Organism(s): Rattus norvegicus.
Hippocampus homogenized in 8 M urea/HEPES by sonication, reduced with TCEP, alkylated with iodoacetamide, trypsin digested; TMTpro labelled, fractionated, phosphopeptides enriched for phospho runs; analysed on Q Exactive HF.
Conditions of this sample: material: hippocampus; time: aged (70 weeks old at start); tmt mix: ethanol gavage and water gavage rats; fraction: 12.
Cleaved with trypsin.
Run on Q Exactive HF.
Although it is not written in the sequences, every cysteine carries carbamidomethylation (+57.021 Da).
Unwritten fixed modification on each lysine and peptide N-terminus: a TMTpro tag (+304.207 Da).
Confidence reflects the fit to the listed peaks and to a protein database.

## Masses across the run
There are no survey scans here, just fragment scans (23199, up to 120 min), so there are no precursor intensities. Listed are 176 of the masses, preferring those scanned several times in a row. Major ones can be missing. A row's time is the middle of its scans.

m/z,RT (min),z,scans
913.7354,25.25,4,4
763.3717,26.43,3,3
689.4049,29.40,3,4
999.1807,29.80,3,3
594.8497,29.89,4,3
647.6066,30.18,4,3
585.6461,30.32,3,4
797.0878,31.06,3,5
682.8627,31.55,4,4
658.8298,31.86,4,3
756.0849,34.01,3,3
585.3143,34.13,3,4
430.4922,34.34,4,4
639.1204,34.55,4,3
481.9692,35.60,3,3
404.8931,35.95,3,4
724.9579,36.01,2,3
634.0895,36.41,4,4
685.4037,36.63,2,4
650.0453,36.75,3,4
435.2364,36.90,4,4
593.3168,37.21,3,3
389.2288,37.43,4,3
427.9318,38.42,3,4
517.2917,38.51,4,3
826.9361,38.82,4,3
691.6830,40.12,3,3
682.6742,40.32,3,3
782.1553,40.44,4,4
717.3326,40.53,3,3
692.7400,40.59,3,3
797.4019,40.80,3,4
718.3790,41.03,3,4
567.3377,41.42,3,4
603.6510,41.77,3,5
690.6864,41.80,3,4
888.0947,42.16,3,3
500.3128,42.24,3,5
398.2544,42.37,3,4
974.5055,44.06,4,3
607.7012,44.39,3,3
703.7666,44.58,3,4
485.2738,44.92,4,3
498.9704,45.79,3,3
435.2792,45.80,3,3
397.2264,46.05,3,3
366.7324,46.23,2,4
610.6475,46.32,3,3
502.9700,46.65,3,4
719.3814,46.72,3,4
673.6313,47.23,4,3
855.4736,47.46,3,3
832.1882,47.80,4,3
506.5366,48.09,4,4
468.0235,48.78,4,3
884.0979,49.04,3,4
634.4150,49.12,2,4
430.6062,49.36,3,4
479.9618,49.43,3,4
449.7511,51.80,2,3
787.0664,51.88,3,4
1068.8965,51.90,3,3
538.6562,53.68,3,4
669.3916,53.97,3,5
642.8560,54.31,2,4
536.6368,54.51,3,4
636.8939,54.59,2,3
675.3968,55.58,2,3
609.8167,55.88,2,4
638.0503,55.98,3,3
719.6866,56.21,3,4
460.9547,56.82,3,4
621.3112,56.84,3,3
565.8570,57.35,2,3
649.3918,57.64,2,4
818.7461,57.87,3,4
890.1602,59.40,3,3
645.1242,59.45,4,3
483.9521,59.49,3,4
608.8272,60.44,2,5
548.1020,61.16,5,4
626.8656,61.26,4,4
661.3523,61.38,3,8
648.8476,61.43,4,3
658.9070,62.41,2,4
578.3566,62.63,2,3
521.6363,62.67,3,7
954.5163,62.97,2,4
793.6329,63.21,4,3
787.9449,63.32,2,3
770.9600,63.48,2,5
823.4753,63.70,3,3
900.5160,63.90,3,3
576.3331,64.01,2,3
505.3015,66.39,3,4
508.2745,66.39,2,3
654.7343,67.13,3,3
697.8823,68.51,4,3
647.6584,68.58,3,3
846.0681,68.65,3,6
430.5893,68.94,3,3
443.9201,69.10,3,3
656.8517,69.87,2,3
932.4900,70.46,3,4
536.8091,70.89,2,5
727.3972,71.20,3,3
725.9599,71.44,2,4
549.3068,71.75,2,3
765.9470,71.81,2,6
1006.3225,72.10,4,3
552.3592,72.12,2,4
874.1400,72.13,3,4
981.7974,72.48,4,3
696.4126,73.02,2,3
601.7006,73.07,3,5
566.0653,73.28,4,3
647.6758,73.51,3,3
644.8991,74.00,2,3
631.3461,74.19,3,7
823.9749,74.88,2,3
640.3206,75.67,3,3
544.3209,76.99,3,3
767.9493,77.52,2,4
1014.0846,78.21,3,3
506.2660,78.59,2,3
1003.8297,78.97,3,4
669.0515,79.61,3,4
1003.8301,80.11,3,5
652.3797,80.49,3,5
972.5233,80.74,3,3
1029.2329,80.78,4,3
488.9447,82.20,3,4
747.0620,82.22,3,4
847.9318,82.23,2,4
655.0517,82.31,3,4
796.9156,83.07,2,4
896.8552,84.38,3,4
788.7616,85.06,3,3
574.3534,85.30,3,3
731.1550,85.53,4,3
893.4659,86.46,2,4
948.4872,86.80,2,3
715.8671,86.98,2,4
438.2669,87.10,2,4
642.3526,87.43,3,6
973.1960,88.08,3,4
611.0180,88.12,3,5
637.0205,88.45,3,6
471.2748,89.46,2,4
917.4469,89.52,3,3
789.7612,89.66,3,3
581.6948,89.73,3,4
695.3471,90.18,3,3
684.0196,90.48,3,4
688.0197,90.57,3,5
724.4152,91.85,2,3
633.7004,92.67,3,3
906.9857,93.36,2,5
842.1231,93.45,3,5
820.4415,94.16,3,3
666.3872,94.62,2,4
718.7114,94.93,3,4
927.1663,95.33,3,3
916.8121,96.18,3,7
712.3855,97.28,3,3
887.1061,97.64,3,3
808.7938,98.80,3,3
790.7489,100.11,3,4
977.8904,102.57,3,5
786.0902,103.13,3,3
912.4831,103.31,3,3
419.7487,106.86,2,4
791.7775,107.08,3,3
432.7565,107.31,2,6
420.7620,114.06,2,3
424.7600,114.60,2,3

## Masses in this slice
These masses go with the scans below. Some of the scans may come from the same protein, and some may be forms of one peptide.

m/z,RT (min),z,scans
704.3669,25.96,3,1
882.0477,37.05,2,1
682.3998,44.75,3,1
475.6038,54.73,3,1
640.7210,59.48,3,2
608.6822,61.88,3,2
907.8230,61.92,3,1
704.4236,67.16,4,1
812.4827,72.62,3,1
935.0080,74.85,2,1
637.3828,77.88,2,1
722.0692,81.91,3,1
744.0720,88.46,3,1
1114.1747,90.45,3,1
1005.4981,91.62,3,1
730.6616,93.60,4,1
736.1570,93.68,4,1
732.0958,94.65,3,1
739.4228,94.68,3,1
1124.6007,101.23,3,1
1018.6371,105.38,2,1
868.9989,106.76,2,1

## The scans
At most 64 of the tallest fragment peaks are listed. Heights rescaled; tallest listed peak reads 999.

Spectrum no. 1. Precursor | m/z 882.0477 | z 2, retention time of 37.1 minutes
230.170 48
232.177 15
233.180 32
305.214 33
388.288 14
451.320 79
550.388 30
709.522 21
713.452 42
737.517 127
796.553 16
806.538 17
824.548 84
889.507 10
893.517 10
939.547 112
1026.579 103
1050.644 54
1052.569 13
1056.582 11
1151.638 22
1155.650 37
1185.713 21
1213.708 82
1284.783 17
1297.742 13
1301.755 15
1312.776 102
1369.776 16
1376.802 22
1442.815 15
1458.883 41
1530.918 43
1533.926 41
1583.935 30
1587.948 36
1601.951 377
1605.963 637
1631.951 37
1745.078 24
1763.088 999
Possible identities:
1. KSPEYVK (confidence 0.99)
Interpreted peaks:
230.170 48 ?
232.177 15 ?
233.180 32 ?
305.214 33 cleaved tag
388.288 14 ?
451.320 79 y1
550.388 30 y2
709.522 21 a1
713.452 42 y3
737.517 127 b1
796.553 16 a2
806.538 17 b2-H2O
824.548 84 b2
889.507 10 ?
893.517 10 ?
939.547 112 y5
1026.579 103 y6
1050.644 54 b4
1052.569 13 ?
1056.582 11 ?
1151.638 22 ?
1155.650 37 ?
1185.713 21 a5
1213.708 82 b5
1284.783 17 a6
1297.742 13 ?
1301.755 15 ?
1312.776 102 b6
1369.776 16 ?
1376.802 22 ?
1442.815 15 ?
1458.883 41 ?
1530.918 43 ?
1533.926 41 ?
1583.935 30 ?
1587.948 36 ?
1601.951 377 ?
1605.963 637 ?
1631.951 37 ?
1745.078 24 ?
1763.088 999 prec

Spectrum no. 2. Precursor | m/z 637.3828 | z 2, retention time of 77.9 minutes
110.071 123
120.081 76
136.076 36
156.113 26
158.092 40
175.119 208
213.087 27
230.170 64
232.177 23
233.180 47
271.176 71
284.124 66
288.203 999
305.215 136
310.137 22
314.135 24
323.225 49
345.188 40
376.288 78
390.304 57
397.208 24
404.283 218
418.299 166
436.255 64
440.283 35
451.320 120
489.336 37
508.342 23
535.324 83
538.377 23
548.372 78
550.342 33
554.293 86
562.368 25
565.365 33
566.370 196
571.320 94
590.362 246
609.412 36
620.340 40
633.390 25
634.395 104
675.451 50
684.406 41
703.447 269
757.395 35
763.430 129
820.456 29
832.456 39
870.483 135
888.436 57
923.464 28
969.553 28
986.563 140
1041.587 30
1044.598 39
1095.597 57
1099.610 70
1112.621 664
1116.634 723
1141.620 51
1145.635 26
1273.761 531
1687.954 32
Possible identities:
1. VWIPADLR (confidence 0.99)
Interpreted peaks:
110.071 123 ?
120.081 76 ?
136.076 36 ?
156.113 26 ?
158.092 40 y1-NH3
175.119 208 y1
213.087 27 ?
230.170 64 ?
232.177 23 ?
233.180 47 ?
271.176 71 y2-NH3
284.124 66 int. PAD
288.203 999 y2
305.215 136 cleaved tag
310.137 22 ?
314.135 24 ?
323.225 49 ?
345.188 40 ?
376.288 78 a1
390.304 57 ?
397.208 24 int. IPAD
404.283 218 b1
418.299 166 ?
436.255 64 ?
440.283 35 ?
451.320 120 ?
489.336 37 ?
508.342 23 ?
535.324 83 ?
538.377 23 ?
548.372 78 ?
550.342 33 ?
554.293 86 y5-NH3
562.368 25 a2
565.365 33 ?
566.370 196 ?
571.320 94 y5
590.362 246 b2
609.412 36 ?
620.340 40 ?
633.390 25 ?
634.395 104 ?
675.451 50 a3
684.406 41 y6
703.447 269 b3
757.395 35 ?
763.430 129 ?
820.456 29 ?
832.456 39 ?
870.483 135 y7
888.436 57 ?
923.464 28 ?
969.553 28 ?
986.563 140 b6
1041.587 30 ?
1044.598 39 ?
1095.597 57 ?
1099.610 70 ?
1112.621 664 ?
1116.634 723 ?
1141.620 51 ?
1145.635 26 ?
1273.761 531 prec
1687.954 32 ?

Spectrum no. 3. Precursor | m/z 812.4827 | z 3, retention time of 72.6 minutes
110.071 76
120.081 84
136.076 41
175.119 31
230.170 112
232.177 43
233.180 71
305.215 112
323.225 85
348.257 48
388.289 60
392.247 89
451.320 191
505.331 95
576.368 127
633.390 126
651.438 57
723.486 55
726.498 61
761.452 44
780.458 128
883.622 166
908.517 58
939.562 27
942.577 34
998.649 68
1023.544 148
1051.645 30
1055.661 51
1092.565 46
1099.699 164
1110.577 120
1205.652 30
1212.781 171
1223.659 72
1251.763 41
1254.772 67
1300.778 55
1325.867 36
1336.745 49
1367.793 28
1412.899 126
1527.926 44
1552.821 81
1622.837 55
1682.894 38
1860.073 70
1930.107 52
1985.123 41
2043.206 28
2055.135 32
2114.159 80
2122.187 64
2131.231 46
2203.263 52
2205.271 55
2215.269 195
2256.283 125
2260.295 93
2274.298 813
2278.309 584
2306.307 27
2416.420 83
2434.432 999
Possible identities:
1. SLAGFQDSILTDKK (confidence 0.99)
Interpreted peaks:
110.071 76 ?
120.081 84 imm. F
136.076 41 ?
175.119 31 ?
230.170 112 ?
232.177 43 ?
233.180 71 ?
305.215 112 cleaved tag
323.225 85 ?
348.257 48 ?
388.289 60 ?
392.247 89 b1
451.320 191 y1
505.331 95 b2
576.368 127 b3
633.390 126 b4
651.438 57 ?
723.486 55 ?
726.498 61 ?
761.452 44 ?
780.458 128 b5
883.622 166 y2
908.517 58 b6
939.562 27 ?
942.577 34 ?
998.649 68 y3
1023.544 148 b7
1051.645 30 ?
1055.661 51 ?
1092.565 46 b8-H2O
1099.699 164 y4
1110.577 120 b8
1205.652 30 b9-H2O
1212.781 171 y5
1223.659 72 b9
1251.763 41 ?
1254.772 67 ?
1300.778 55 ?
1325.867 36 y6
1336.745 49 b10
1367.793 28 ?
1412.899 126 y7
1527.926 44 y8
1552.821 81 b12
1622.837 55 ?
1682.894 38 ?
1860.073 70 y11
1930.107 52 ?
1985.123 41 b13
2043.206 28 ?
2055.135 32 ?
2114.159 80 ?
2122.187 64 ?
2131.231 46 ?
2203.263 52 ?
2205.271 55 ?
2215.269 195 ?
2256.283 125 ?
2260.295 93 ?
2274.298 813 ?
2278.309 584 ?
2306.307 27 ?
2416.420 83 ?
2434.432 999 ?

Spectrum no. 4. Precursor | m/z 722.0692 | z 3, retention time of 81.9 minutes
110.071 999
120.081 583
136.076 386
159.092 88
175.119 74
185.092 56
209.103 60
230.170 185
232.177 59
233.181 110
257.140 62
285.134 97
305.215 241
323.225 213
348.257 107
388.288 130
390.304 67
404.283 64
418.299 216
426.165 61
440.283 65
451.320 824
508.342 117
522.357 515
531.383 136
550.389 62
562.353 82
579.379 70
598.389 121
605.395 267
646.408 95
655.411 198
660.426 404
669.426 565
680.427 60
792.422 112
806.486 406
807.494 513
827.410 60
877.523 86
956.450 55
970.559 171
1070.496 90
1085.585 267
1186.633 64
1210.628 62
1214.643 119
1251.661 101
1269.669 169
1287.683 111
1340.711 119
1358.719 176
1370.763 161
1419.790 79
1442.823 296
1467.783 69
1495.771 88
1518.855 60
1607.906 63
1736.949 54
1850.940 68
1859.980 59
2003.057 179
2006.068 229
Possible identities:
1. LLEFYDTTAHFAK (confidence 0.99)
Interpreted peaks:
110.071 999 imm. H
120.081 583 imm. F
136.076 386 imm. Y
159.092 88 ?
175.119 74 ?
185.092 56 ?
209.103 60 int. AH
230.170 185 ?
232.177 59 ?
233.181 110 ?
257.140 62 int. HF-CO
285.134 97 int. HF
305.215 241 cleaved tag
323.225 213 ?
348.257 107 ?
388.288 130 ?
390.304 67 a1
404.283 64 ?
418.299 216 b1
426.165 61 int. FYD
440.283 65 ?
451.320 824 y1
508.342 117 ?
522.357 515 y2
531.383 136 b2
550.389 62 ?
562.353 82 ?
579.379 70 ?
598.389 121 ?
605.395 267 ?
646.408 95 ?
655.411 198 ?
660.426 404 b3
669.426 565 y3
680.427 60 ?
792.422 112 ?
806.486 406 y4
807.494 513 b4
827.410 60 ?
877.523 86 y5
956.450 55 ?
970.559 171 b5
1070.496 90 ?
1085.585 267 b6
1186.633 64 b7
1210.628 62 ?
1214.643 119 ?
1251.661 101 ?
1269.669 169 b8-H2O
1287.683 111 b8
1340.711 119 b9-H2O
1358.719 176 b9
1370.763 161 ?
1419.790 79 ?
1442.823 296 ?
1467.783 69 a10
1495.771 88 b10
1518.855 60 ?
1607.906 63 ?
1736.949 54 ?
1850.940 68 ?
1859.980 59 ?
2003.057 179 ?
2006.068 229 ?

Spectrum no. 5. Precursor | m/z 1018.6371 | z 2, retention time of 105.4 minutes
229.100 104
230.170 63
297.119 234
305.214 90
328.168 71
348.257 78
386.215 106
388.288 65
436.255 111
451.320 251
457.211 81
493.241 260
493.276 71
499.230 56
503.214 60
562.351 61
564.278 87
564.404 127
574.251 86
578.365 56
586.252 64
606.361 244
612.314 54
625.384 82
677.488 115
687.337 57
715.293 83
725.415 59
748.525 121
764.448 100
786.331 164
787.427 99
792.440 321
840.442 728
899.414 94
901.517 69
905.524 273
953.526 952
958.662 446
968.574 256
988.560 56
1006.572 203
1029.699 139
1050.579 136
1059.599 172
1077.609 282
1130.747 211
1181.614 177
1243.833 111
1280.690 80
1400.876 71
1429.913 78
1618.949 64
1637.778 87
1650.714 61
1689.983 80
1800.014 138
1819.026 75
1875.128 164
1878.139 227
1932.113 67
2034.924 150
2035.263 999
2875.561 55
Possible identities: unidentified

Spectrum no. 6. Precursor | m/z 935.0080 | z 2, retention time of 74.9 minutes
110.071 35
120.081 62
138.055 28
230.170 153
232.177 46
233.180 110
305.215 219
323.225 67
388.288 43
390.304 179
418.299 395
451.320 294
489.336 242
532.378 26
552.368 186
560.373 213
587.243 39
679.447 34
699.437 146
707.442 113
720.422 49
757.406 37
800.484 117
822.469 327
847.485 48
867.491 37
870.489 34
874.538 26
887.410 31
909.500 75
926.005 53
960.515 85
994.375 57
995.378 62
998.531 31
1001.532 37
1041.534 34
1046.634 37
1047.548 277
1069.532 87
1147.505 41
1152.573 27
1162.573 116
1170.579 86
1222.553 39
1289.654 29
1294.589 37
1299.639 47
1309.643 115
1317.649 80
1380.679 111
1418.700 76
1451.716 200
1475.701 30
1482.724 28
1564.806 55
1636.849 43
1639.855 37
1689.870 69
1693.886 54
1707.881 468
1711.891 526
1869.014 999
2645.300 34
Possible identities:
1. IAAFDSCTFTK (confidence 0.99)
Interpreted peaks:
110.071 35 ?
120.081 62 imm. F
138.055 28 ?
230.170 153 ?
232.177 46 ?
233.180 110 ?
305.215 219 cleaved tag
323.225 67 ?
388.288 43 ?
390.304 179 a1
418.299 395 b1
451.320 294 y1
489.336 242 b2
532.378 26 a3
552.368 186 y2
560.373 213 b3
587.243 39 ?
679.447 34 a4
699.437 146 y3
707.442 113 b4
720.422 49 ?
757.406 37 ?
800.484 117 y4
822.469 327 b5
847.485 48 ?
867.491 37 ?
870.489 34 ?
874.538 26 ?
887.410 31 ?
909.500 75 b6
926.005 53 prec-H2O(2+)
960.515 85 y5
994.375 57 ?
995.378 62 ?
998.531 31 ?
1001.532 37 ?
1041.534 34 a7
1046.634 37 ?
1047.548 277 y6
1069.532 87 b7
1147.505 41 ?
1152.573 27 b8-H2O
1162.573 116 y7
1170.579 86 b8
1222.553 39 ?
1289.654 29 a9
1294.589 37 ?
1299.639 47 b9-H2O
1309.643 115 y8
1317.649 80 b9
1380.679 111 y9
1418.700 76 b10
1451.716 200 y10
1475.701 30 ?
1482.724 28 ?
1564.806 55 ?
1636.849 43 ?
1639.855 37 ?
1689.870 69 ?
1693.886 54 ?
1707.881 468 ?
1711.891 526 ?
1869.014 999 prec
2645.300 34 ?

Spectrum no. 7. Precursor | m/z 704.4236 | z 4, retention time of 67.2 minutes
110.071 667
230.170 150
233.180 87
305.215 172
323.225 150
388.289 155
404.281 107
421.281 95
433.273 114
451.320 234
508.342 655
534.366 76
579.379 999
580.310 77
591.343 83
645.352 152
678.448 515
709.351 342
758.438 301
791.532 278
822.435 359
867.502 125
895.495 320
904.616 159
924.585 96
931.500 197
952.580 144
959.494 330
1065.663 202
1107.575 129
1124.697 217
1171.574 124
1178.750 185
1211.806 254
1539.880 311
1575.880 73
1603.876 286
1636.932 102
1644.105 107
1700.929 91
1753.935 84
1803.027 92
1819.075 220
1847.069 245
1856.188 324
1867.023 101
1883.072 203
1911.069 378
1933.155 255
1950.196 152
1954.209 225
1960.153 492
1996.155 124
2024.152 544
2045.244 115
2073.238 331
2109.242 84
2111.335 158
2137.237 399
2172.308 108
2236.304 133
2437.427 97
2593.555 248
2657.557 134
Possible identities:
1. QM(+15.99)ELHPDKPPILLVAGK (confidence 0.99)
Interpreted peaks:
110.071 667 imm. H
230.170 150 ?
233.180 87 ?
305.215 172 cleaved tag
323.225 150 ?
388.289 155 ?
404.281 107 ?
421.281 95 int. PPIL
433.273 114 b1
451.320 234 y1
508.342 655 y2
534.366 76 int. PPILL
579.379 999 y3
580.310 77 b2
591.343 83 ?
645.352 152 b3-CH4SO
678.448 515 y4
709.351 342 b3
758.438 301 b4-CH4SO
791.532 278 y5
822.435 359 b4
867.502 125 ?
895.495 320 b5-CH4SO
904.616 159 y6
924.585 96 ?
931.500 197 a5
952.580 144 int. PDKPPI
959.494 330 b5
1065.663 202 ?
1107.575 129 b7-CH4SO
1124.697 217 ?
1171.574 124 b7
1178.750 185 ?
1211.806 254 y9
1539.880 311 b8-CH4SO
1575.880 73 a8
1603.876 286 b8
1636.932 102 b9-CH4SO
1644.105 107 y10
1700.929 91 b9
1753.935 84 ?
1803.027 92 ?
1819.075 220 ?
1847.069 245 b11-CH4SO
1856.188 324 y12
1867.023 101 ?
1883.072 203 a11
1911.069 378 b11
1933.155 255 ?
1950.196 152 ?
1954.209 225 ?
1960.153 492 b12-CH4SO
1996.155 124 a12
2024.152 544 b12
2045.244 115 ?
2073.238 331 b13-CH4SO
2109.242 84 a13
2111.335 158 ?
2137.237 399 b13
2172.308 108 b14-CH4SO
2236.304 133 b14
2437.427 97 ?
2593.555 248 ?
2657.557 134 ?

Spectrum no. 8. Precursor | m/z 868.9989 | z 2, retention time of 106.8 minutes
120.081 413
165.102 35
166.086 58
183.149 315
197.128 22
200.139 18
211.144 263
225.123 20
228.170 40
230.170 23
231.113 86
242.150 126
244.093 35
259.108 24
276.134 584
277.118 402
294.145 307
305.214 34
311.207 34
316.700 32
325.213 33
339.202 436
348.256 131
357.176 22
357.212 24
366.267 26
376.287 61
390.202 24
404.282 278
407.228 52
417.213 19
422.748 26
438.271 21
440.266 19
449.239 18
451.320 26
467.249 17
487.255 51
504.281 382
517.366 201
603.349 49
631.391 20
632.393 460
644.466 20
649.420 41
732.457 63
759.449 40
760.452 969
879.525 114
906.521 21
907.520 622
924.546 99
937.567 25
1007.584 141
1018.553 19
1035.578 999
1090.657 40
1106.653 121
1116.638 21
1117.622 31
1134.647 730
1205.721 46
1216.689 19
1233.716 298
Possible identities:
1. VLDQFQVVPLQF (confidence 0.99)
Interpreted peaks:
120.081 413 imm. F
165.102 35 ?
166.086 58 y1
183.149 315 int. PL-CO
197.128 22 int. VP
200.139 18 ?
211.144 263 int. PL
225.123 20 ?
228.170 40 ?
230.170 23 ?
231.113 86 ?
242.150 126 int. LQ
244.093 35 int. DQ
259.108 24 ?
276.134 584 y2-H2O
277.118 402 y2-NH3
294.145 307 y2
305.214 34 cleaved tag
311.207 34 ?
316.700 32 ?
325.213 33 ?
339.202 436 int. PLQ
348.256 131 ?
357.176 22 int. LDQ
357.212 24 ?
366.267 26 ?
376.287 61 a1
390.202 24 y3-NH3
404.282 278 b1
407.228 52 y3
417.213 19 ?
422.748 26 ?
438.271 21 int. VPLQ
440.266 19 ?
449.239 18 ?
451.320 26 ?
467.249 17 ?
487.255 51 y4-NH3
504.281 382 y4
517.366 201 b2
603.349 49 y5
631.391 20 ?
632.393 460 b3
644.466 20 ?
649.420 41 ?
732.457 63 a4
759.449 40 ?
760.452 969 b4
879.525 114 a5
906.521 21 ?
907.520 622 b5
924.546 99 ?
937.567 25 ?
1007.584 141 a6
1018.553 19 b6-NH3
1035.578 999 b6
1090.657 40 ?
1106.653 121 a7
1116.638 21 b7-H2O
1117.622 31 b7-NH3
1134.647 730 b7
1205.721 46 a8
1216.689 19 b8-NH3
1233.716 298 b8

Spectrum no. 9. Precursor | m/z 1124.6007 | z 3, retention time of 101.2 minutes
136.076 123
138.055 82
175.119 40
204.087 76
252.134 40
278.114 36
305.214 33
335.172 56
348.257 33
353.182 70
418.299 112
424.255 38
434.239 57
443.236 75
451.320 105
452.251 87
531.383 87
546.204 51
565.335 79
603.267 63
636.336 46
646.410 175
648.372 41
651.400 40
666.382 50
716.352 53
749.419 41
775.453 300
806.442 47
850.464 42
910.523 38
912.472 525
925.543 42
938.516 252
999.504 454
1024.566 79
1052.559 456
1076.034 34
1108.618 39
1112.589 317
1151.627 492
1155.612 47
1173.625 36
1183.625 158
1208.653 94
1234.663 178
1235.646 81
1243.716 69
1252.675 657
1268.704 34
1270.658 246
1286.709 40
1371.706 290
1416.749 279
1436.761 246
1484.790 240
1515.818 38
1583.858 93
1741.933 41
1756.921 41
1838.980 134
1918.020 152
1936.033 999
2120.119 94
Possible identities:
1. LLDEYNVTPSPPGTVLTSALSPVLCGPNR (confidence 0.99)
Interpreted peaks:
136.076 123 imm. Y
138.055 82 ?
175.119 40 y1
204.087 76 ?
252.134 40 int. PPG
278.114 36 int. YN
305.214 33 cleaved tag
335.172 56 ?
348.257 33 ?
353.182 70 int. PPGT
418.299 112 b1
424.255 38 ?
434.239 57 ?
443.236 75 y4
451.320 105 ?
452.251 87 int. PPGTV
531.383 87 b2
546.204 51 ?
565.335 79 int. PPGTVL
603.267 63 y5
636.336 46 ?
646.410 175 b3
648.372 41 ?
651.400 40 ?
666.382 50 ?
716.352 53 y6
749.419 41 ?
775.453 300 b4
806.442 47 ?
850.464 42 ?
910.523 38 a5
912.472 525 y8
925.543 42 ?
938.516 252 b5
999.504 454 y9
1024.566 79 a6
1052.559 456 b6
1076.034 34 ?
1108.618 39 ?
1112.589 317 y10
1151.627 492 b7
1155.612 47 ?
1173.625 36 ?
1183.625 158 y11
1208.653 94 ?
1234.663 178 b8-H2O
1235.646 81 b8-NH3
1243.716 69 ?
1252.675 657 b8
1268.704 34 ?
1270.658 246 y12
1286.709 40 ?
1371.706 290 y13
1416.749 279 ?
1436.761 246 b10
1484.790 240 y14
1515.818 38 ?
1583.858 93 y15
1741.933 41 y17
1756.921 41 ?
1838.980 134 y18
1918.020 152 y19-H2O
1936.033 999 y19
2120.119 94 y21

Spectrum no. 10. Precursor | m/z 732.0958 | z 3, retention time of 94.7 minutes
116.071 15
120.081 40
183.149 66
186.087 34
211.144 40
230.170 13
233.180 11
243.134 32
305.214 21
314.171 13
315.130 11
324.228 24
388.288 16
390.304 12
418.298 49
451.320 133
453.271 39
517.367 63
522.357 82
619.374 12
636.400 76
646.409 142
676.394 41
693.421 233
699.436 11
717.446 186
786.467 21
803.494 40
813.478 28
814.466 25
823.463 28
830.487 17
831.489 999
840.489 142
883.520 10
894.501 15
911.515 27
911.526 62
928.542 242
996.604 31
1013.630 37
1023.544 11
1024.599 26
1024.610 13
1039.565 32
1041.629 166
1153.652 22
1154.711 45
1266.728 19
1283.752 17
Possible identities:
1. IVEANPLLEAFGNAK (confidence 0.99)
Interpreted peaks:
116.071 15 ?
120.081 40 imm. F
183.149 66 int. PL-CO
186.087 34 int. AN
211.144 40 int. PL
230.170 13 ?
233.180 11 ?
243.134 32 int. LE
305.214 21 cleaved tag
314.171 13 int. LEA
315.130 11 int. EAN
324.228 24 int. PLL
388.288 16 ?
390.304 12 a1
418.298 49 b1
451.320 133 y1
453.271 39 int. PLLE
517.367 63 b2
522.357 82 y2
619.374 12 y3-NH3
636.400 76 y3
646.409 142 b3
676.394 41 y4-NH3
693.421 233 y4
699.436 11 b4-H2O
717.446 186 b4
786.467 21 ?
803.494 40 a5
813.478 28 b5-H2O
814.466 25 b5-NH3
823.463 28 y5-NH3
830.487 17 ?
831.489 999 b5
840.489 142 y5
883.520 10 ?
894.501 15 y6-NH3
911.515 27 b6-NH3
911.526 62 y6
928.542 242 b6
996.604 31 ?
1013.630 37 a7
1023.544 11 y7-NH3
1024.599 26 b7-NH3
1024.610 13 ?
1039.565 32 ?
1041.629 166 b7
1153.652 22 y8
1154.711 45 b8
1266.728 19 y9
1283.752 17 b9

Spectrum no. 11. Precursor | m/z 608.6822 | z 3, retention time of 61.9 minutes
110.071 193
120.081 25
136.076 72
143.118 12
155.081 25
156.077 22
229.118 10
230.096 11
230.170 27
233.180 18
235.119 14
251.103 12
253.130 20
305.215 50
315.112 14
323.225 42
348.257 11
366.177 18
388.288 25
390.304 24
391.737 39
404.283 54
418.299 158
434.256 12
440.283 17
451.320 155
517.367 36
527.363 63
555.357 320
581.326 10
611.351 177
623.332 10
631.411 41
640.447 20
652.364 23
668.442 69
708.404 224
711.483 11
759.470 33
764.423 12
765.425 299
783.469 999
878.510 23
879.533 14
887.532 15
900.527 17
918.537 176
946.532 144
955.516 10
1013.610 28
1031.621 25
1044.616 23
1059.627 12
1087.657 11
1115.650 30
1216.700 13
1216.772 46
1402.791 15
Possible identities:
1. LHLDYIGPCK (confidence 0.99)
Interpreted peaks:
110.071 193 imm. H
120.081 25 ?
136.076 72 imm. Y
143.118 12 ?
155.081 25 int. GP
156.077 22 ?
229.118 10 int. LD
230.096 11 ?
230.170 27 ?
233.180 18 ?
235.119 14 ?
251.103 12 ?
253.130 20 ?
305.215 50 cleaved tag
315.112 14 int. GPC
323.225 42 ?
348.257 11 ?
366.177 18 int. HLD
388.288 25 ?
390.304 24 a1
391.737 39 ?
404.283 54 ?
418.299 158 b1
434.256 12 ?
440.283 17 ?
451.320 155 y1
517.367 36 ?
527.363 63 a2
555.357 320 b2
581.326 10 ?
611.351 177 y2
623.332 10 ?
631.411 41 ?
640.447 20 a3
652.364 23 ?
668.442 69 b3
708.404 224 y3
711.483 11 ?
759.470 33 ?
764.423 12 ?
765.425 299 y4
783.469 999 b4
878.510 23 y5
879.533 14 ?
887.532 15 ?
900.527 17 ?
918.537 176 a5
946.532 144 b5
955.516 10 ?
1013.610 28 ?
1031.621 25 ?
1044.616 23 ?
1059.627 12 ?
1087.657 11 ?
1115.650 30 ?
1216.700 13 ?
1216.772 46 ?
1402.791 15 ?

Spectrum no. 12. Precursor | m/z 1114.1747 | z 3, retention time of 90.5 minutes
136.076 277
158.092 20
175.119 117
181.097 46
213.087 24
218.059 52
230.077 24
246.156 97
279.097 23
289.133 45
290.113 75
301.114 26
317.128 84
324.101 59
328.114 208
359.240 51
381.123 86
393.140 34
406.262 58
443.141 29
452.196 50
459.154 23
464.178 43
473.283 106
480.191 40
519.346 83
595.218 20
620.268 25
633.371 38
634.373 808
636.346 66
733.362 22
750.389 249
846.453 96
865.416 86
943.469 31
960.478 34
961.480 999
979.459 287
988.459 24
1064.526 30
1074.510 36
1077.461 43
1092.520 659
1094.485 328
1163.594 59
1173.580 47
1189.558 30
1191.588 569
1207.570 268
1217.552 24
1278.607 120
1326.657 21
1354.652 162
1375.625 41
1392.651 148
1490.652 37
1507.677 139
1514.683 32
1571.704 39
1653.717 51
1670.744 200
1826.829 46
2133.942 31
Possible identities:
1. TLDPDDMVYCGVYDNALDNDNYNLAR (confidence 0.99)
Interpreted peaks:
136.076 277 imm. Y
158.092 20 y1-NH3
175.119 117 y1
181.097 46 ?
213.087 24 int. DP
218.059 52 int. CG
230.077 24 int. DN
246.156 97 y2
279.097 23 int. YD
289.133 45 ?
290.113 75 ?
301.114 26 int. DNA
317.128 84 int. CGV
324.101 59 int. YC
328.114 208 int. DPD
359.240 51 y3
381.123 86 int. YCG
393.140 34 int. YDN
406.262 58 b1
443.141 29 int. DPDD
452.196 50 ?
459.154 23 int. PDDM
464.178 43 int. YDNA
473.283 106 y4
480.191 40 int. VYCG
519.346 83 b2
595.218 20 ?
620.268 25 ?
633.371 38 ?
634.373 808 b3
636.346 66 y5
733.362 22 y6-NH3
750.389 249 y6
846.453 96 b5
865.416 86 y7
943.469 31 b6-H2O
960.478 34 ?
961.480 999 b6
979.459 287 y8
988.459 24 ?
1064.526 30 a7
1074.510 36 b7-H2O
1077.461 43 y9-NH3
1092.520 659 b7
1094.485 328 y9
1163.594 59 a8
1173.580 47 b8-H2O
1189.558 30 y10-H2O
1191.588 569 b8
1207.570 268 y10
1217.552 24 ?
1278.607 120 y11
1326.657 21 a9
1354.652 162 b9
1375.625 41 y12-NH3
1392.651 148 y12
1490.652 37 y13-NH3
1507.677 139 y13
1514.683 32 b10
1571.704 39 b11
1653.717 51 y14-NH3
1670.744 200 ?
1826.829 46 y16
2133.942 31 b16

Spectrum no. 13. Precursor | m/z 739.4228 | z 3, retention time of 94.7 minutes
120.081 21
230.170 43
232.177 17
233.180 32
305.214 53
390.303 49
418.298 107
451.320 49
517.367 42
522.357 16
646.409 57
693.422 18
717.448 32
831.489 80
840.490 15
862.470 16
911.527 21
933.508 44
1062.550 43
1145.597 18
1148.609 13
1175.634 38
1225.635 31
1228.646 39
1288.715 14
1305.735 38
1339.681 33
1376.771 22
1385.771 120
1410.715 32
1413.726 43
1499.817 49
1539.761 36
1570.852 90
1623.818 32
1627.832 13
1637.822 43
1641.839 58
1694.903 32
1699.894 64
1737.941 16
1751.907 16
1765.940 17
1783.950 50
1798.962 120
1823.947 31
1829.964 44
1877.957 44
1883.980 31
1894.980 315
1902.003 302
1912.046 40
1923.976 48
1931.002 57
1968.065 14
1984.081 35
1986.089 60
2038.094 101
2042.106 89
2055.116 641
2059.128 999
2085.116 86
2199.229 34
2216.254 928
Against scan 10, the neutral mass is about 21.98 Da heavier. Shared peaks include that scan's b3, b4, b5, y1, y2, y4, y5 and y6. Moved by the same mass: that scan's b9 to 1305.735, y8 to 1175.634, y9 to 1288.715.
Possible identities:
1. IVEANPLLEAFGNAK plus a sodium ion in place of a proton (+21.982 Da), site not determined (confidence 0.90)
Interpreted peaks:
120.081 21 imm. F
230.170 43 ?
232.177 17 ?
233.180 32 ?
305.214 53 cleaved tag
390.303 49 a1
418.298 107 b1
451.320 49 y1
517.367 42 b2
522.357 16 y2
646.409 57 b3
693.422 18 y4
717.448 32 b4
831.489 80 b5
840.490 15 y5
862.470 16 ?
911.527 21 y6
933.508 44 ?
1062.550 43 y7
1145.597 18 ?
1148.609 13 ?
1175.634 38 y8
1225.635 31 ?
1228.646 39 ?
1288.715 14 y9
1305.735 38 b9
1339.681 33 ?
1376.771 22 b10
1385.771 120 y10
1410.715 32 ?
1413.726 43 ?
1499.817 49 y11
1539.761 36 ?
1570.852 90 y12
1623.818 32 ?
1627.832 13 ?
1637.822 43 ?
1641.839 58 ?
1694.903 32 b13
1699.894 64 y13
1737.941 16 a14
1751.907 16 ?
1765.940 17 b14
1783.950 50 ?
1798.962 120 y14
1823.947 31 ?
1829.964 44 ?
1877.957 44 ?
1883.980 31 ?
1894.980 315 ?
1902.003 302 ?
1912.046 40 ?
1923.976 48 ?
1931.002 57 ?
1968.065 14 ?
1984.081 35 ?
1986.089 60 ?
2038.094 101 ?
2042.106 89 ?
2055.116 641 ?
2059.128 999 ?
2085.116 86 ?
2199.229 34 ?
2216.254 928 prec

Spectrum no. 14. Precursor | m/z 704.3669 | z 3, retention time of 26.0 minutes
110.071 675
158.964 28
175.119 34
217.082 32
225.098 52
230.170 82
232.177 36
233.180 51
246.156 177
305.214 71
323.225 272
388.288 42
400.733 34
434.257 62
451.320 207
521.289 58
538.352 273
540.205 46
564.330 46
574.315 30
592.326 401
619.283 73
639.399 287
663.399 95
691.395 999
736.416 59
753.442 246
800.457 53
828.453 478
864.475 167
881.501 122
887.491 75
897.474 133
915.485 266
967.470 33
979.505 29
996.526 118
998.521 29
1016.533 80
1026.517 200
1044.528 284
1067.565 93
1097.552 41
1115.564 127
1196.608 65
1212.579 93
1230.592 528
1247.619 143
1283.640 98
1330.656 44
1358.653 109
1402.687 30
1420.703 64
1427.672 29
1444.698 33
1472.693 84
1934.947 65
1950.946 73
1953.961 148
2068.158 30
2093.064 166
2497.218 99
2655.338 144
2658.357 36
Possible identities:
1. ESAVHSEADQNTSK (confidence 0.99)
Interpreted peaks:
110.071 675 imm. H
158.964 28 ?
175.119 34 ?
217.082 32 int. SE
225.098 52 int. HS
230.170 82 ?
232.177 36 ?
233.180 51 ?
246.156 177 ?
305.214 71 cleaved tag
323.225 272 ?
388.288 42 ?
400.733 34 ?
434.257 62 b1
451.320 207 y1
521.289 58 b2
538.352 273 y2
540.205 46 ?
564.330 46 a3
574.315 30 b3-H2O
592.326 401 b3
619.283 73 ?
639.399 287 y3
663.399 95 a4
691.395 999 b4
736.416 59 y4-NH3
753.442 246 y4
800.457 53 a5
828.453 478 b5
864.475 167 y5-NH3
881.501 122 y5
887.491 75 a6
897.474 133 b6-H2O
915.485 266 b6
967.470 33 ?
979.505 29 y6-NH3
996.526 118 y6
998.521 29 ?
1016.533 80 a7
1026.517 200 b7-H2O
1044.528 284 b7
1067.565 93 y7
1097.552 41 b8-H2O
1115.564 127 b8
1196.608 65 y8
1212.579 93 b9-H2O
1230.592 528 b9
1247.619 143 ?
1283.640 98 y9
1330.656 44 a10
1358.653 109 b10
1402.687 30 y10-H2O
1420.703 64 y10
1427.672 29 ?
1444.698 33 a11
1472.693 84 b11
1934.947 65 ?
1950.946 73 ?
1953.961 148 ?
2068.158 30 ?
2093.064 166 ?
2497.218 99 ?
2655.338 144 ?
2658.357 36 ?

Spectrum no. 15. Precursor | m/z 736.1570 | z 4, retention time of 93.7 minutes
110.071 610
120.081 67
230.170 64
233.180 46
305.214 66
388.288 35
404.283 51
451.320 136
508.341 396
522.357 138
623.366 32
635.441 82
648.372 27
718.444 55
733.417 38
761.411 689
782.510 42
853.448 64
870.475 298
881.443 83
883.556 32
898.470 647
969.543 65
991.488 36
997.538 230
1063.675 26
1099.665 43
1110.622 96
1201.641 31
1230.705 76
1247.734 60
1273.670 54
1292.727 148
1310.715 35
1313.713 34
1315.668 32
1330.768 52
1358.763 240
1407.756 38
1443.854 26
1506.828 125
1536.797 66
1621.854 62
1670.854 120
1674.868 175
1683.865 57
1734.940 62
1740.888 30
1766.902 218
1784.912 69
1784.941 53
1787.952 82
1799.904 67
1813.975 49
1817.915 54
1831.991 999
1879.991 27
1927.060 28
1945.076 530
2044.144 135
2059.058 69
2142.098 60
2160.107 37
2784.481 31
Possible identities: unassigned

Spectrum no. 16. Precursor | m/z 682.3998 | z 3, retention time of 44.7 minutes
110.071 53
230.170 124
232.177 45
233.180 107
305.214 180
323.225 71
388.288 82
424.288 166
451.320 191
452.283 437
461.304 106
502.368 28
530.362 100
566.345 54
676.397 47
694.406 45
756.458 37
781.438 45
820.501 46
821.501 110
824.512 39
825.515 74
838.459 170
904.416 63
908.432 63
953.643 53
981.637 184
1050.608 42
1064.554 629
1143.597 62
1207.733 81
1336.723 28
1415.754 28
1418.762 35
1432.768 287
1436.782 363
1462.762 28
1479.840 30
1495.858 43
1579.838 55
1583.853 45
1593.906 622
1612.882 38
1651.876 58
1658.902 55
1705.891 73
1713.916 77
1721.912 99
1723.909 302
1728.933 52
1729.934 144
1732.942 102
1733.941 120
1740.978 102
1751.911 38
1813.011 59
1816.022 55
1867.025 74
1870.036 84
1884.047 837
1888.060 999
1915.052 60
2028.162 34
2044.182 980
Possible identities:
1. FPKPEGSQDK (confidence 0.99)
Interpreted peaks:
110.071 53 ?
230.170 124 ?
232.177 45 ?
233.180 107 ?
305.214 180 cleaved tag
323.225 71 ?
388.288 82 ?
424.288 166 a1
451.320 191 y1
452.283 437 b1
461.304 106 ?
502.368 28 ?
530.362 100 ?
566.345 54 y2
676.397 47 b7(2+)
694.406 45 y3
756.458 37 int. PKPE
781.438 45 y4
820.501 46 ?
821.501 110 ?
824.512 39 ?
825.515 74 ?
838.459 170 y5
904.416 63 ?
908.432 63 ?
953.643 53 a3
981.637 184 b3
1050.608 42 ?
1064.554 629 y7
1143.597 62 ?
1207.733 81 b5
1336.723 28 ?
1415.754 28 ?
1418.762 35 ?
1432.768 287 ?
1436.782 363 ?
1462.762 28 ?
1479.840 30 b8
1495.858 43 ?
1579.838 55 ?
1583.853 45 ?
1593.906 622 y9
1612.882 38 ?
1651.876 58 ?
1658.902 55 ?
1705.891 73 ?
1713.916 77 ?
1721.912 99 ?
1723.909 302 ?
1728.933 52 ?
1729.934 144 ?
1732.942 102 ?
1733.941 120 ?
1740.978 102 ?
1751.911 38 ?
1813.011 59 ?
1816.022 55 ?
1867.025 74 ?
1870.036 84 ?
1884.047 837 ?
1888.060 999 ?
1915.052 60 ?
2028.162 34 ?
2044.182 980 ?

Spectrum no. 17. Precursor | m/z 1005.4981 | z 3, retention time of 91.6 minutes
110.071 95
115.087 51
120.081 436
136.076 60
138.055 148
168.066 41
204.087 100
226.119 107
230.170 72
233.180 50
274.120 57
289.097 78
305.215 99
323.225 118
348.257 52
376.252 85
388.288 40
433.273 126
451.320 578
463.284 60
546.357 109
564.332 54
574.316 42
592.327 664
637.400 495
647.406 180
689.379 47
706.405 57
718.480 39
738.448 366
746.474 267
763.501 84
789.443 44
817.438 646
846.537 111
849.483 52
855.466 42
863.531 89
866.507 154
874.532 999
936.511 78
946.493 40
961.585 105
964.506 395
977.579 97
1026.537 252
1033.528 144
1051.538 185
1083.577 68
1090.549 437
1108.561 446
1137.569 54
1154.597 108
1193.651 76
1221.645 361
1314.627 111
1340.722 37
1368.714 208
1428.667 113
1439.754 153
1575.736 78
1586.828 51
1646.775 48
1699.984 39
Possible identities:
1. ASEPQFSGLFAFNCQCQTWK (confidence 0.99)
Interpreted peaks:
110.071 95 ?
115.087 51 ?
120.081 436 imm. F
136.076 60 ?
138.055 148 ?
168.066 41 ?
204.087 100 ?
226.119 107 int. PQ
230.170 72 ?
233.180 50 ?
274.120 57 ?
289.097 78 int. CQ
305.215 99 cleaved tag
323.225 118 ?
348.257 52 a1
376.252 85 b1
388.288 40 ?
433.273 126 ?
451.320 578 y1
463.284 60 b2
546.357 109 ?
564.332 54 a3
574.316 42 b3-H2O
592.327 664 b3
637.400 495 y2
647.406 180 ?
689.379 47 b4
706.405 57 ?
718.480 39 ?
738.448 366 y3
746.474 267 ?
763.501 84 ?
789.443 44 a5
817.438 646 b5
846.537 111 ?
849.483 52 y4-NH3
855.466 42 ?
863.531 89 ?
866.507 154 y4
874.532 999 ?
936.511 78 a6
946.493 40 b6-H2O
961.585 105 ?
964.506 395 b6
977.579 97 ?
1026.537 252 y5
1033.528 144 b7-H2O
1051.538 185 b7
1083.577 68 ?
1090.549 437 b8-H2O
1108.561 446 b8
1137.569 54 y6-NH3
1154.597 108 y6
1193.651 76 a9
1221.645 361 b9
1314.627 111 y7
1340.722 37 a10
1368.714 208 b10
1428.667 113 y8
1439.754 153 b11
1575.736 78 y9
1586.828 51 b12
1646.775 48 y10
1699.984 39 ?

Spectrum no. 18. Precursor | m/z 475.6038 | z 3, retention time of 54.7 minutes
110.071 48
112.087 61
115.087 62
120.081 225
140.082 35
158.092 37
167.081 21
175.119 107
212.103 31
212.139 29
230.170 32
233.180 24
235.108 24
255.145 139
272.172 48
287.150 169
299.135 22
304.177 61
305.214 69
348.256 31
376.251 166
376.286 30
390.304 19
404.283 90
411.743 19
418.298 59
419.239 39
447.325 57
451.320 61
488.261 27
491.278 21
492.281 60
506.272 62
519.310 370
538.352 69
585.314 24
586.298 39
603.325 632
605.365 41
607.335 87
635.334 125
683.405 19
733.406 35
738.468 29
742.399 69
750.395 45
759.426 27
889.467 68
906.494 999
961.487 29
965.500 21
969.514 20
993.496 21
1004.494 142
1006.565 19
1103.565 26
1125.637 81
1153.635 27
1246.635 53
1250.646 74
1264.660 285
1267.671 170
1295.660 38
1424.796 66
Possible identities:
1. VDFRPSFPR (confidence 0.99)
Interpreted peaks:
110.071 48 ?
112.087 61 imm. R-NH3
115.087 62 ?
120.081 225 imm. F
140.082 35 ?
158.092 37 y1-NH3
167.081 21 ?
175.119 107 y1
212.103 31 ?
212.139 29 ?
230.170 32 ?
233.180 24 ?
235.108 24 int. SF
255.145 139 y2-NH3
272.172 48 y2
287.150 169 ?
299.135 22 ?
304.177 61 int. FR
305.214 69 cleaved tag
348.256 31 ?
376.251 166 ?
376.286 30 a1
390.304 19 ?
404.283 90 b1
411.743 19 b4(2+)
418.298 59 ?
419.239 39 y3
447.325 57 ?
451.320 61 ?
488.261 27 y4-H2O
491.278 21 ?
492.281 60 ?
506.272 62 y4
519.310 370 b2
538.352 69 ?
585.314 24 y5-H2O
586.298 39 y5-NH3
603.325 632 y5
605.365 41 ?
607.335 87 ?
635.334 125 ?
683.405 19 ?
733.406 35 ?
738.468 29 ?
742.399 69 y6-NH3
750.395 45 ?
759.426 27 y6
889.467 68 y7-NH3
906.494 999 y7
961.487 29 ?
965.500 21 ?
969.514 20 ?
993.496 21 ?
1004.494 142 y8-NH3
1006.565 19 b6
1103.565 26 ?
1125.637 81 a7
1153.635 27 b7
1246.635 53 ?
1250.646 74 ?
1264.660 285 ?
1267.671 170 ?
1295.660 38 ?
1424.796 66 prec

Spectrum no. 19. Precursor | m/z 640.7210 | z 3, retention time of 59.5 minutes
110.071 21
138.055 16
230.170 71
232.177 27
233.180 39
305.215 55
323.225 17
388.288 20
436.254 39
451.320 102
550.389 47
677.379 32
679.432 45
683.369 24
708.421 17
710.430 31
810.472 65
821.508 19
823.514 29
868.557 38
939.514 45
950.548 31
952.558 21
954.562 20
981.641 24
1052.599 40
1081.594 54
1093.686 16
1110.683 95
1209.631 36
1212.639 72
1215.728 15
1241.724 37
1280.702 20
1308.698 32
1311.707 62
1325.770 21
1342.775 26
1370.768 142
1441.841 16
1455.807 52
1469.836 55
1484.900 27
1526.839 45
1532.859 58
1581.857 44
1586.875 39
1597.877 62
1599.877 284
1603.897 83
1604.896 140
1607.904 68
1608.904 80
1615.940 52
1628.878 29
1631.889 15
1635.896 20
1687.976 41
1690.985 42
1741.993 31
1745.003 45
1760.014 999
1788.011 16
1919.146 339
Possible identities:
1. MKLEMEVK (confidence 0.99)
Interpreted peaks:
110.071 21 ?
138.055 16 ?
230.170 71 ?
232.177 27 ?
233.180 39 ?
305.215 55 cleaved tag
323.225 17 ?
388.288 20 ?
436.254 39 b1
451.320 102 y1
550.389 47 y2
677.379 32 b6-NH3(2+)
679.432 45 y3
683.369 24 ?
708.421 17 ?
710.430 31 ?
810.472 65 y4
821.508 19 ?
823.514 29 ?
868.557 38 b2
939.514 45 y5
950.548 31 ?
952.558 21 ?
954.562 20 ?
981.641 24 b3
1052.599 40 y6
1081.594 54 ?
1093.686 16 ?
1110.683 95 b4
1209.631 36 ?
1212.639 72 ?
1215.728 15 ?
1241.724 37 b5
1280.702 20 ?
1308.698 32 ?
1311.707 62 ?
1325.770 21 ?
1342.775 26 a6
1370.768 142 b6
1441.841 16 a7
1455.807 52 ?
1469.836 55 b7
1484.900 27 y7
1526.839 45 ?
1532.859 58 ?
1581.857 44 ?
1586.875 39 ?
1597.877 62 ?
1599.877 284 ?
1603.897 83 ?
1604.896 140 ?
1607.904 68 ?
1608.904 80 ?
1615.940 52 ?
1628.878 29 ?
1631.889 15 ?
1635.896 20 ?
1687.976 41 ?
1690.985 42 ?
1741.993 31 ?
1745.003 45 ?
1760.014 999 ?
1788.011 16 ?
1919.146 339 ?

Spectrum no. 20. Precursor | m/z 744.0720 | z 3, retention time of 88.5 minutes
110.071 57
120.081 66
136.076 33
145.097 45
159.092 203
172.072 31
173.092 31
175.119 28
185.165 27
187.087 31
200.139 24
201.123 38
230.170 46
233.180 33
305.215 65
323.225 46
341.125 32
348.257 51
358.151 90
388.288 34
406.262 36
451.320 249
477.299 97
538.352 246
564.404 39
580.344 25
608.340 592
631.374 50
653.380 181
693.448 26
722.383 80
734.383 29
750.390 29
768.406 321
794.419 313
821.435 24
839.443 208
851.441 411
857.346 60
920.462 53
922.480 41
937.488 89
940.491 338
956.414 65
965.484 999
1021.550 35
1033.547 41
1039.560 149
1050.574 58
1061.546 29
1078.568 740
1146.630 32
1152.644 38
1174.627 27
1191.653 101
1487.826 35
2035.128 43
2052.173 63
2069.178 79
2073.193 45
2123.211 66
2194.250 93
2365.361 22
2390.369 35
Possible identities:
1. TAMWGNLLVTADN(+0.98)SK (confidence 0.99)
Interpreted peaks:
110.071 57 ?
120.081 66 ?
136.076 33 ?
145.097 45 int. TA-CO
159.092 203 imm. W
172.072 31 int. GN
173.092 31 int. TA
175.119 28 ?
185.165 27 ?
187.087 31 ?
200.139 24 ?
201.123 38 int. VT
230.170 46 ?
233.180 33 ?
305.215 65 cleaved tag
323.225 46 ?
341.125 32 ?
348.257 51 ?
358.151 90 int. WGN
388.288 34 ?
406.262 36 b1
451.320 249 y1
477.299 97 b2
538.352 246 y2
564.404 39 ?
580.344 25 a3
608.340 592 b3
631.374 50 ?
653.380 181 y3
693.448 26 ?
722.383 80 ?
734.383 29 ?
750.390 29 y4-H2O
768.406 321 y4
794.419 313 b4
821.435 24 y5-H2O
839.443 208 y5
851.441 411 b5
857.346 60 ?
920.462 53 ?
922.480 41 y6-H2O
937.488 89 a6
940.491 338 y6
956.414 65 ?
965.484 999 b6
1021.550 35 y7-H2O
1033.547 41 ?
1039.560 149 y7
1050.574 58 a7
1061.546 29 b7-NH3
1078.568 740 b7
1146.630 32 ?
1152.644 38 y8
1174.627 27 b8-NH3
1191.653 101 b8
1487.826 35 ?
2035.128 43 ?
2052.173 63 ?
2069.178 79 ?
2073.193 45 ?
2123.211 66 ?
2194.250 93 ?
2365.361 22 ?
2390.369 35 ?

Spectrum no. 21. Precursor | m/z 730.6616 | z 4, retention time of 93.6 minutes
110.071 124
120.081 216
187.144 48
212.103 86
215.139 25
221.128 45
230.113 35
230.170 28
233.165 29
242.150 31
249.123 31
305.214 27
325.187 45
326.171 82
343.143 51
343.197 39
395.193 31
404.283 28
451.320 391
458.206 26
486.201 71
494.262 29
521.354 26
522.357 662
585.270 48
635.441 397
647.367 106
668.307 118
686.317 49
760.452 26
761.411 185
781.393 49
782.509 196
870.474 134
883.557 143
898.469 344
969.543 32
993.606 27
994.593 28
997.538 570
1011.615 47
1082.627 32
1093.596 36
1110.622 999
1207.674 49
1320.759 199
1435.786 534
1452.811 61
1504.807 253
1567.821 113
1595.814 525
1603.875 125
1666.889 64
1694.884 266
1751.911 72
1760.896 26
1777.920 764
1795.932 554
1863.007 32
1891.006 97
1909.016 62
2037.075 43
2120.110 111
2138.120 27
Possible identities:
1. VGADNHVLPLDCVTLQTFLAK (confidence 0.99)
Interpreted peaks:
110.071 124 imm. H
120.081 216 imm. F
187.144 48 int. TL-CO
212.103 86 int. QT-H2O
215.139 25 int. TL
221.128 45 int. TF-CO
230.113 35 int. QT
230.170 28 ?
233.165 29 ?
242.150 31 int. LQ
249.123 31 int. TF
305.214 27 cleaved tag
325.187 45 int. TLQ-H2O
326.171 82 int. PLD
343.143 51 ?
343.197 39 int. TLQ
395.193 31 ?
404.283 28 b1
451.320 391 y1
458.206 26 ?
486.201 71 int. PLDC
494.262 29 ?
521.354 26 ?
522.357 662 y2
585.270 48 int. PLDCV
635.441 397 y3
647.367 106 b4
668.307 118 ?
686.317 49 int. PLDCVT
760.452 26 ?
761.411 185 b5
781.393 49 ?
782.509 196 y4
870.474 134 a6
883.557 143 y5
898.469 344 b6
969.543 32 a7
993.606 27 y6-H2O
994.593 28 y6-NH3
997.538 570 b7
1011.615 47 y6
1082.627 32 a8
1093.596 36 b8-NH3
1110.622 999 b8
1207.674 49 b9
1320.759 199 b10
1435.786 534 b11
1452.811 61 ?
1504.807 253 ?
1567.821 113 a12
1595.814 525 b12
1603.875 125 ?
1666.889 64 a13
1694.884 266 b13
1751.911 72 ?
1760.896 26 ?
1777.920 764 b14-H2O
1795.932 554 b14
1863.007 32 ?
1891.006 97 b15-H2O
1909.016 62 b15
2037.075 43 b16
2120.110 111 b17-H2O
2138.120 27 b17

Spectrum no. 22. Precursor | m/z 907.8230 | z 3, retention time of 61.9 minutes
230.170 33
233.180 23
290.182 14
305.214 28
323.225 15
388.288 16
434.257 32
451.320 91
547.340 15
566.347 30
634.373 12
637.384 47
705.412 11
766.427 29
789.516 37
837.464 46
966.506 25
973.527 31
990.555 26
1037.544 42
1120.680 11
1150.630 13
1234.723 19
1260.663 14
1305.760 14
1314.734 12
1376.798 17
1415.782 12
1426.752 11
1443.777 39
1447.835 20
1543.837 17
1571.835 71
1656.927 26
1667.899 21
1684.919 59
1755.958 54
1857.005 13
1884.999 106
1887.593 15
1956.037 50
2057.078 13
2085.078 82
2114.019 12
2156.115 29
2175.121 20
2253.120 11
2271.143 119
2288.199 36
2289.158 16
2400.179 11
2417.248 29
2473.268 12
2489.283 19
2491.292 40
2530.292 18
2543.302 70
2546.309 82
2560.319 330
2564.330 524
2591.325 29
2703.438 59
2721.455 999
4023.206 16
Possible identities:
1. ELSAERPLNEQIAEAEADK (confidence 0.99)
Interpreted peaks:
230.170 33 ?
233.180 23 ?
290.182 14 ?
305.214 28 cleaved tag
323.225 15 ?
388.288 16 ?
434.257 32 b1
451.320 91 y1
547.340 15 b2
566.347 30 y2
634.373 12 b3
637.384 47 y3
705.412 11 b4
766.427 29 y4
789.516 37 ?
837.464 46 y5
966.506 25 y6
973.527 31 b6-NH3
990.555 26 b6
1037.544 42 y7
1120.680 11 ?
1150.630 13 y8
1234.723 19 ?
1260.663 14 ?
1305.760 14 ?
1314.734 12 b9
1376.798 17 ?
1415.782 12 a10
1426.752 11 b10-NH3
1443.777 39 b10
1447.835 20 ?
1543.837 17 a11
1571.835 71 b11
1656.927 26 a12
1667.899 21 b12-NH3
1684.919 59 b12
1755.958 54 b13
1857.005 13 a14
1884.999 106 b14
1887.593 15 ?
1956.037 50 b15
2057.078 13 a16
2085.078 82 b16
2114.019 12 ?
2156.115 29 b17
2175.121 20 y17
2253.120 11 b18-H2O
2271.143 119 b18
2288.199 36 y18
2289.158 16 ?
2400.179 11 ?
2417.248 29 ?
2473.268 12 ?
2489.283 19 ?
2491.292 40 ?
2530.292 18 ?
2543.302 70 ?
2546.309 82 ?
2560.319 330 ?
2564.330 524 ?
2591.325 29 ?
2703.438 59 ?
2721.455 999 prec
4023.206 16 ?

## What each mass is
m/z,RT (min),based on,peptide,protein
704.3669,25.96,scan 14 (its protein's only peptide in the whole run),ESAVHSEADQNTSK,Nemf (rests on one peptide)
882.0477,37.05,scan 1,KSPEYVK,Myo6
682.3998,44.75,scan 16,FPKPEGSQDK,Scg3
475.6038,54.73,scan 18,VDFRPSFPR,Sorcs2
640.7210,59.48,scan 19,MKLEMEVK,Myo6
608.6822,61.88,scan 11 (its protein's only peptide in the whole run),LHLDYIGPCK,Sparc (rests on one peptide)
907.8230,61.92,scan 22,ELSAERPLNEQIAEAEADK,Scg3
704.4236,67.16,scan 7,QM(+15.99)ELHPDKPPILLVAGK,Myo6
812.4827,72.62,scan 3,SLAGFQDSILTDKK,Cog7
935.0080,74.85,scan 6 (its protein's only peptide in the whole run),IAAFDSCTFTK,Bcas3 (rests on one peptide)
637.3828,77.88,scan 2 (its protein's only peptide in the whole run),VWIPADLR,Pex1 (rests on one peptide)
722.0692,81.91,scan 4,LLEFYDTTAHFAK,Cog7
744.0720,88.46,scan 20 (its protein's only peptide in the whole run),TAMWGNLLVTADN(+0.98)SK,Slc4a10 (rests on one peptide)
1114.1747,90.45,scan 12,TLDPDDMVYCGVYDNALDNDNYNLAR,Agl
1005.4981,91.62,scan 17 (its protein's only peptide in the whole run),ASEPQFSGLFAFNCQCQTWK,Mkln1 (rests on one peptide)
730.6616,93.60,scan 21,VGADNHVLPLDCVTLQTFLAK,Agl
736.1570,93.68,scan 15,not assigned,-
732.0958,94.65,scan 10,IVEANPLLEAFGNAK,Myo6
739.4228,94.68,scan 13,IVEANPLLEAFGNAK with a sodium ion in place of a proton (+21.982 Da); the site is not settled,Myo6
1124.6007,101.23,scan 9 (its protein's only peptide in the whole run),LLDEYNVTPSPPGTVLTSALSPVLCGPNR,Notch2 (rests on one peptide)
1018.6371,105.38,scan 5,not assigned,-
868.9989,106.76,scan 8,VLDQFQVVPLQF,Sorcs2

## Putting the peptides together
- Scans 1, 7, 10, 13 and 19: 4 peptides of Unconventional myosin-VI (Myo6, A0A8I6ACM8). These scans cover residues 182-196, 296-302, 956-963 and 1214-1230 of its 1294 residues.
- Scans 3 and 4: 2 peptides of Conserved oligomeric Golgi complex subunit 7 (Cog7, Q3T1G7). These scans cover residues 314-326 and 509-522 of its 770 residues.
- Scans 8 and 18: 2 peptides of Sortilin-related VPS10 domain containing receptor 2 (Sorcs2, D3ZW09). These scans cover residues 644-652 and 960-971 of its 1164 residues.
- Scans 12 and 21: 2 peptides of Glycogen debranching enzyme (Agl, A6HVA9). These scans cover residues 115-135 and 1416-1441 of its 1532 residues.
- Scans 16 and 22: 2 peptides of Secretogranin-3 (Scg3, P47868). These scans cover residues 23-32 and 38-56 of its 471 residues.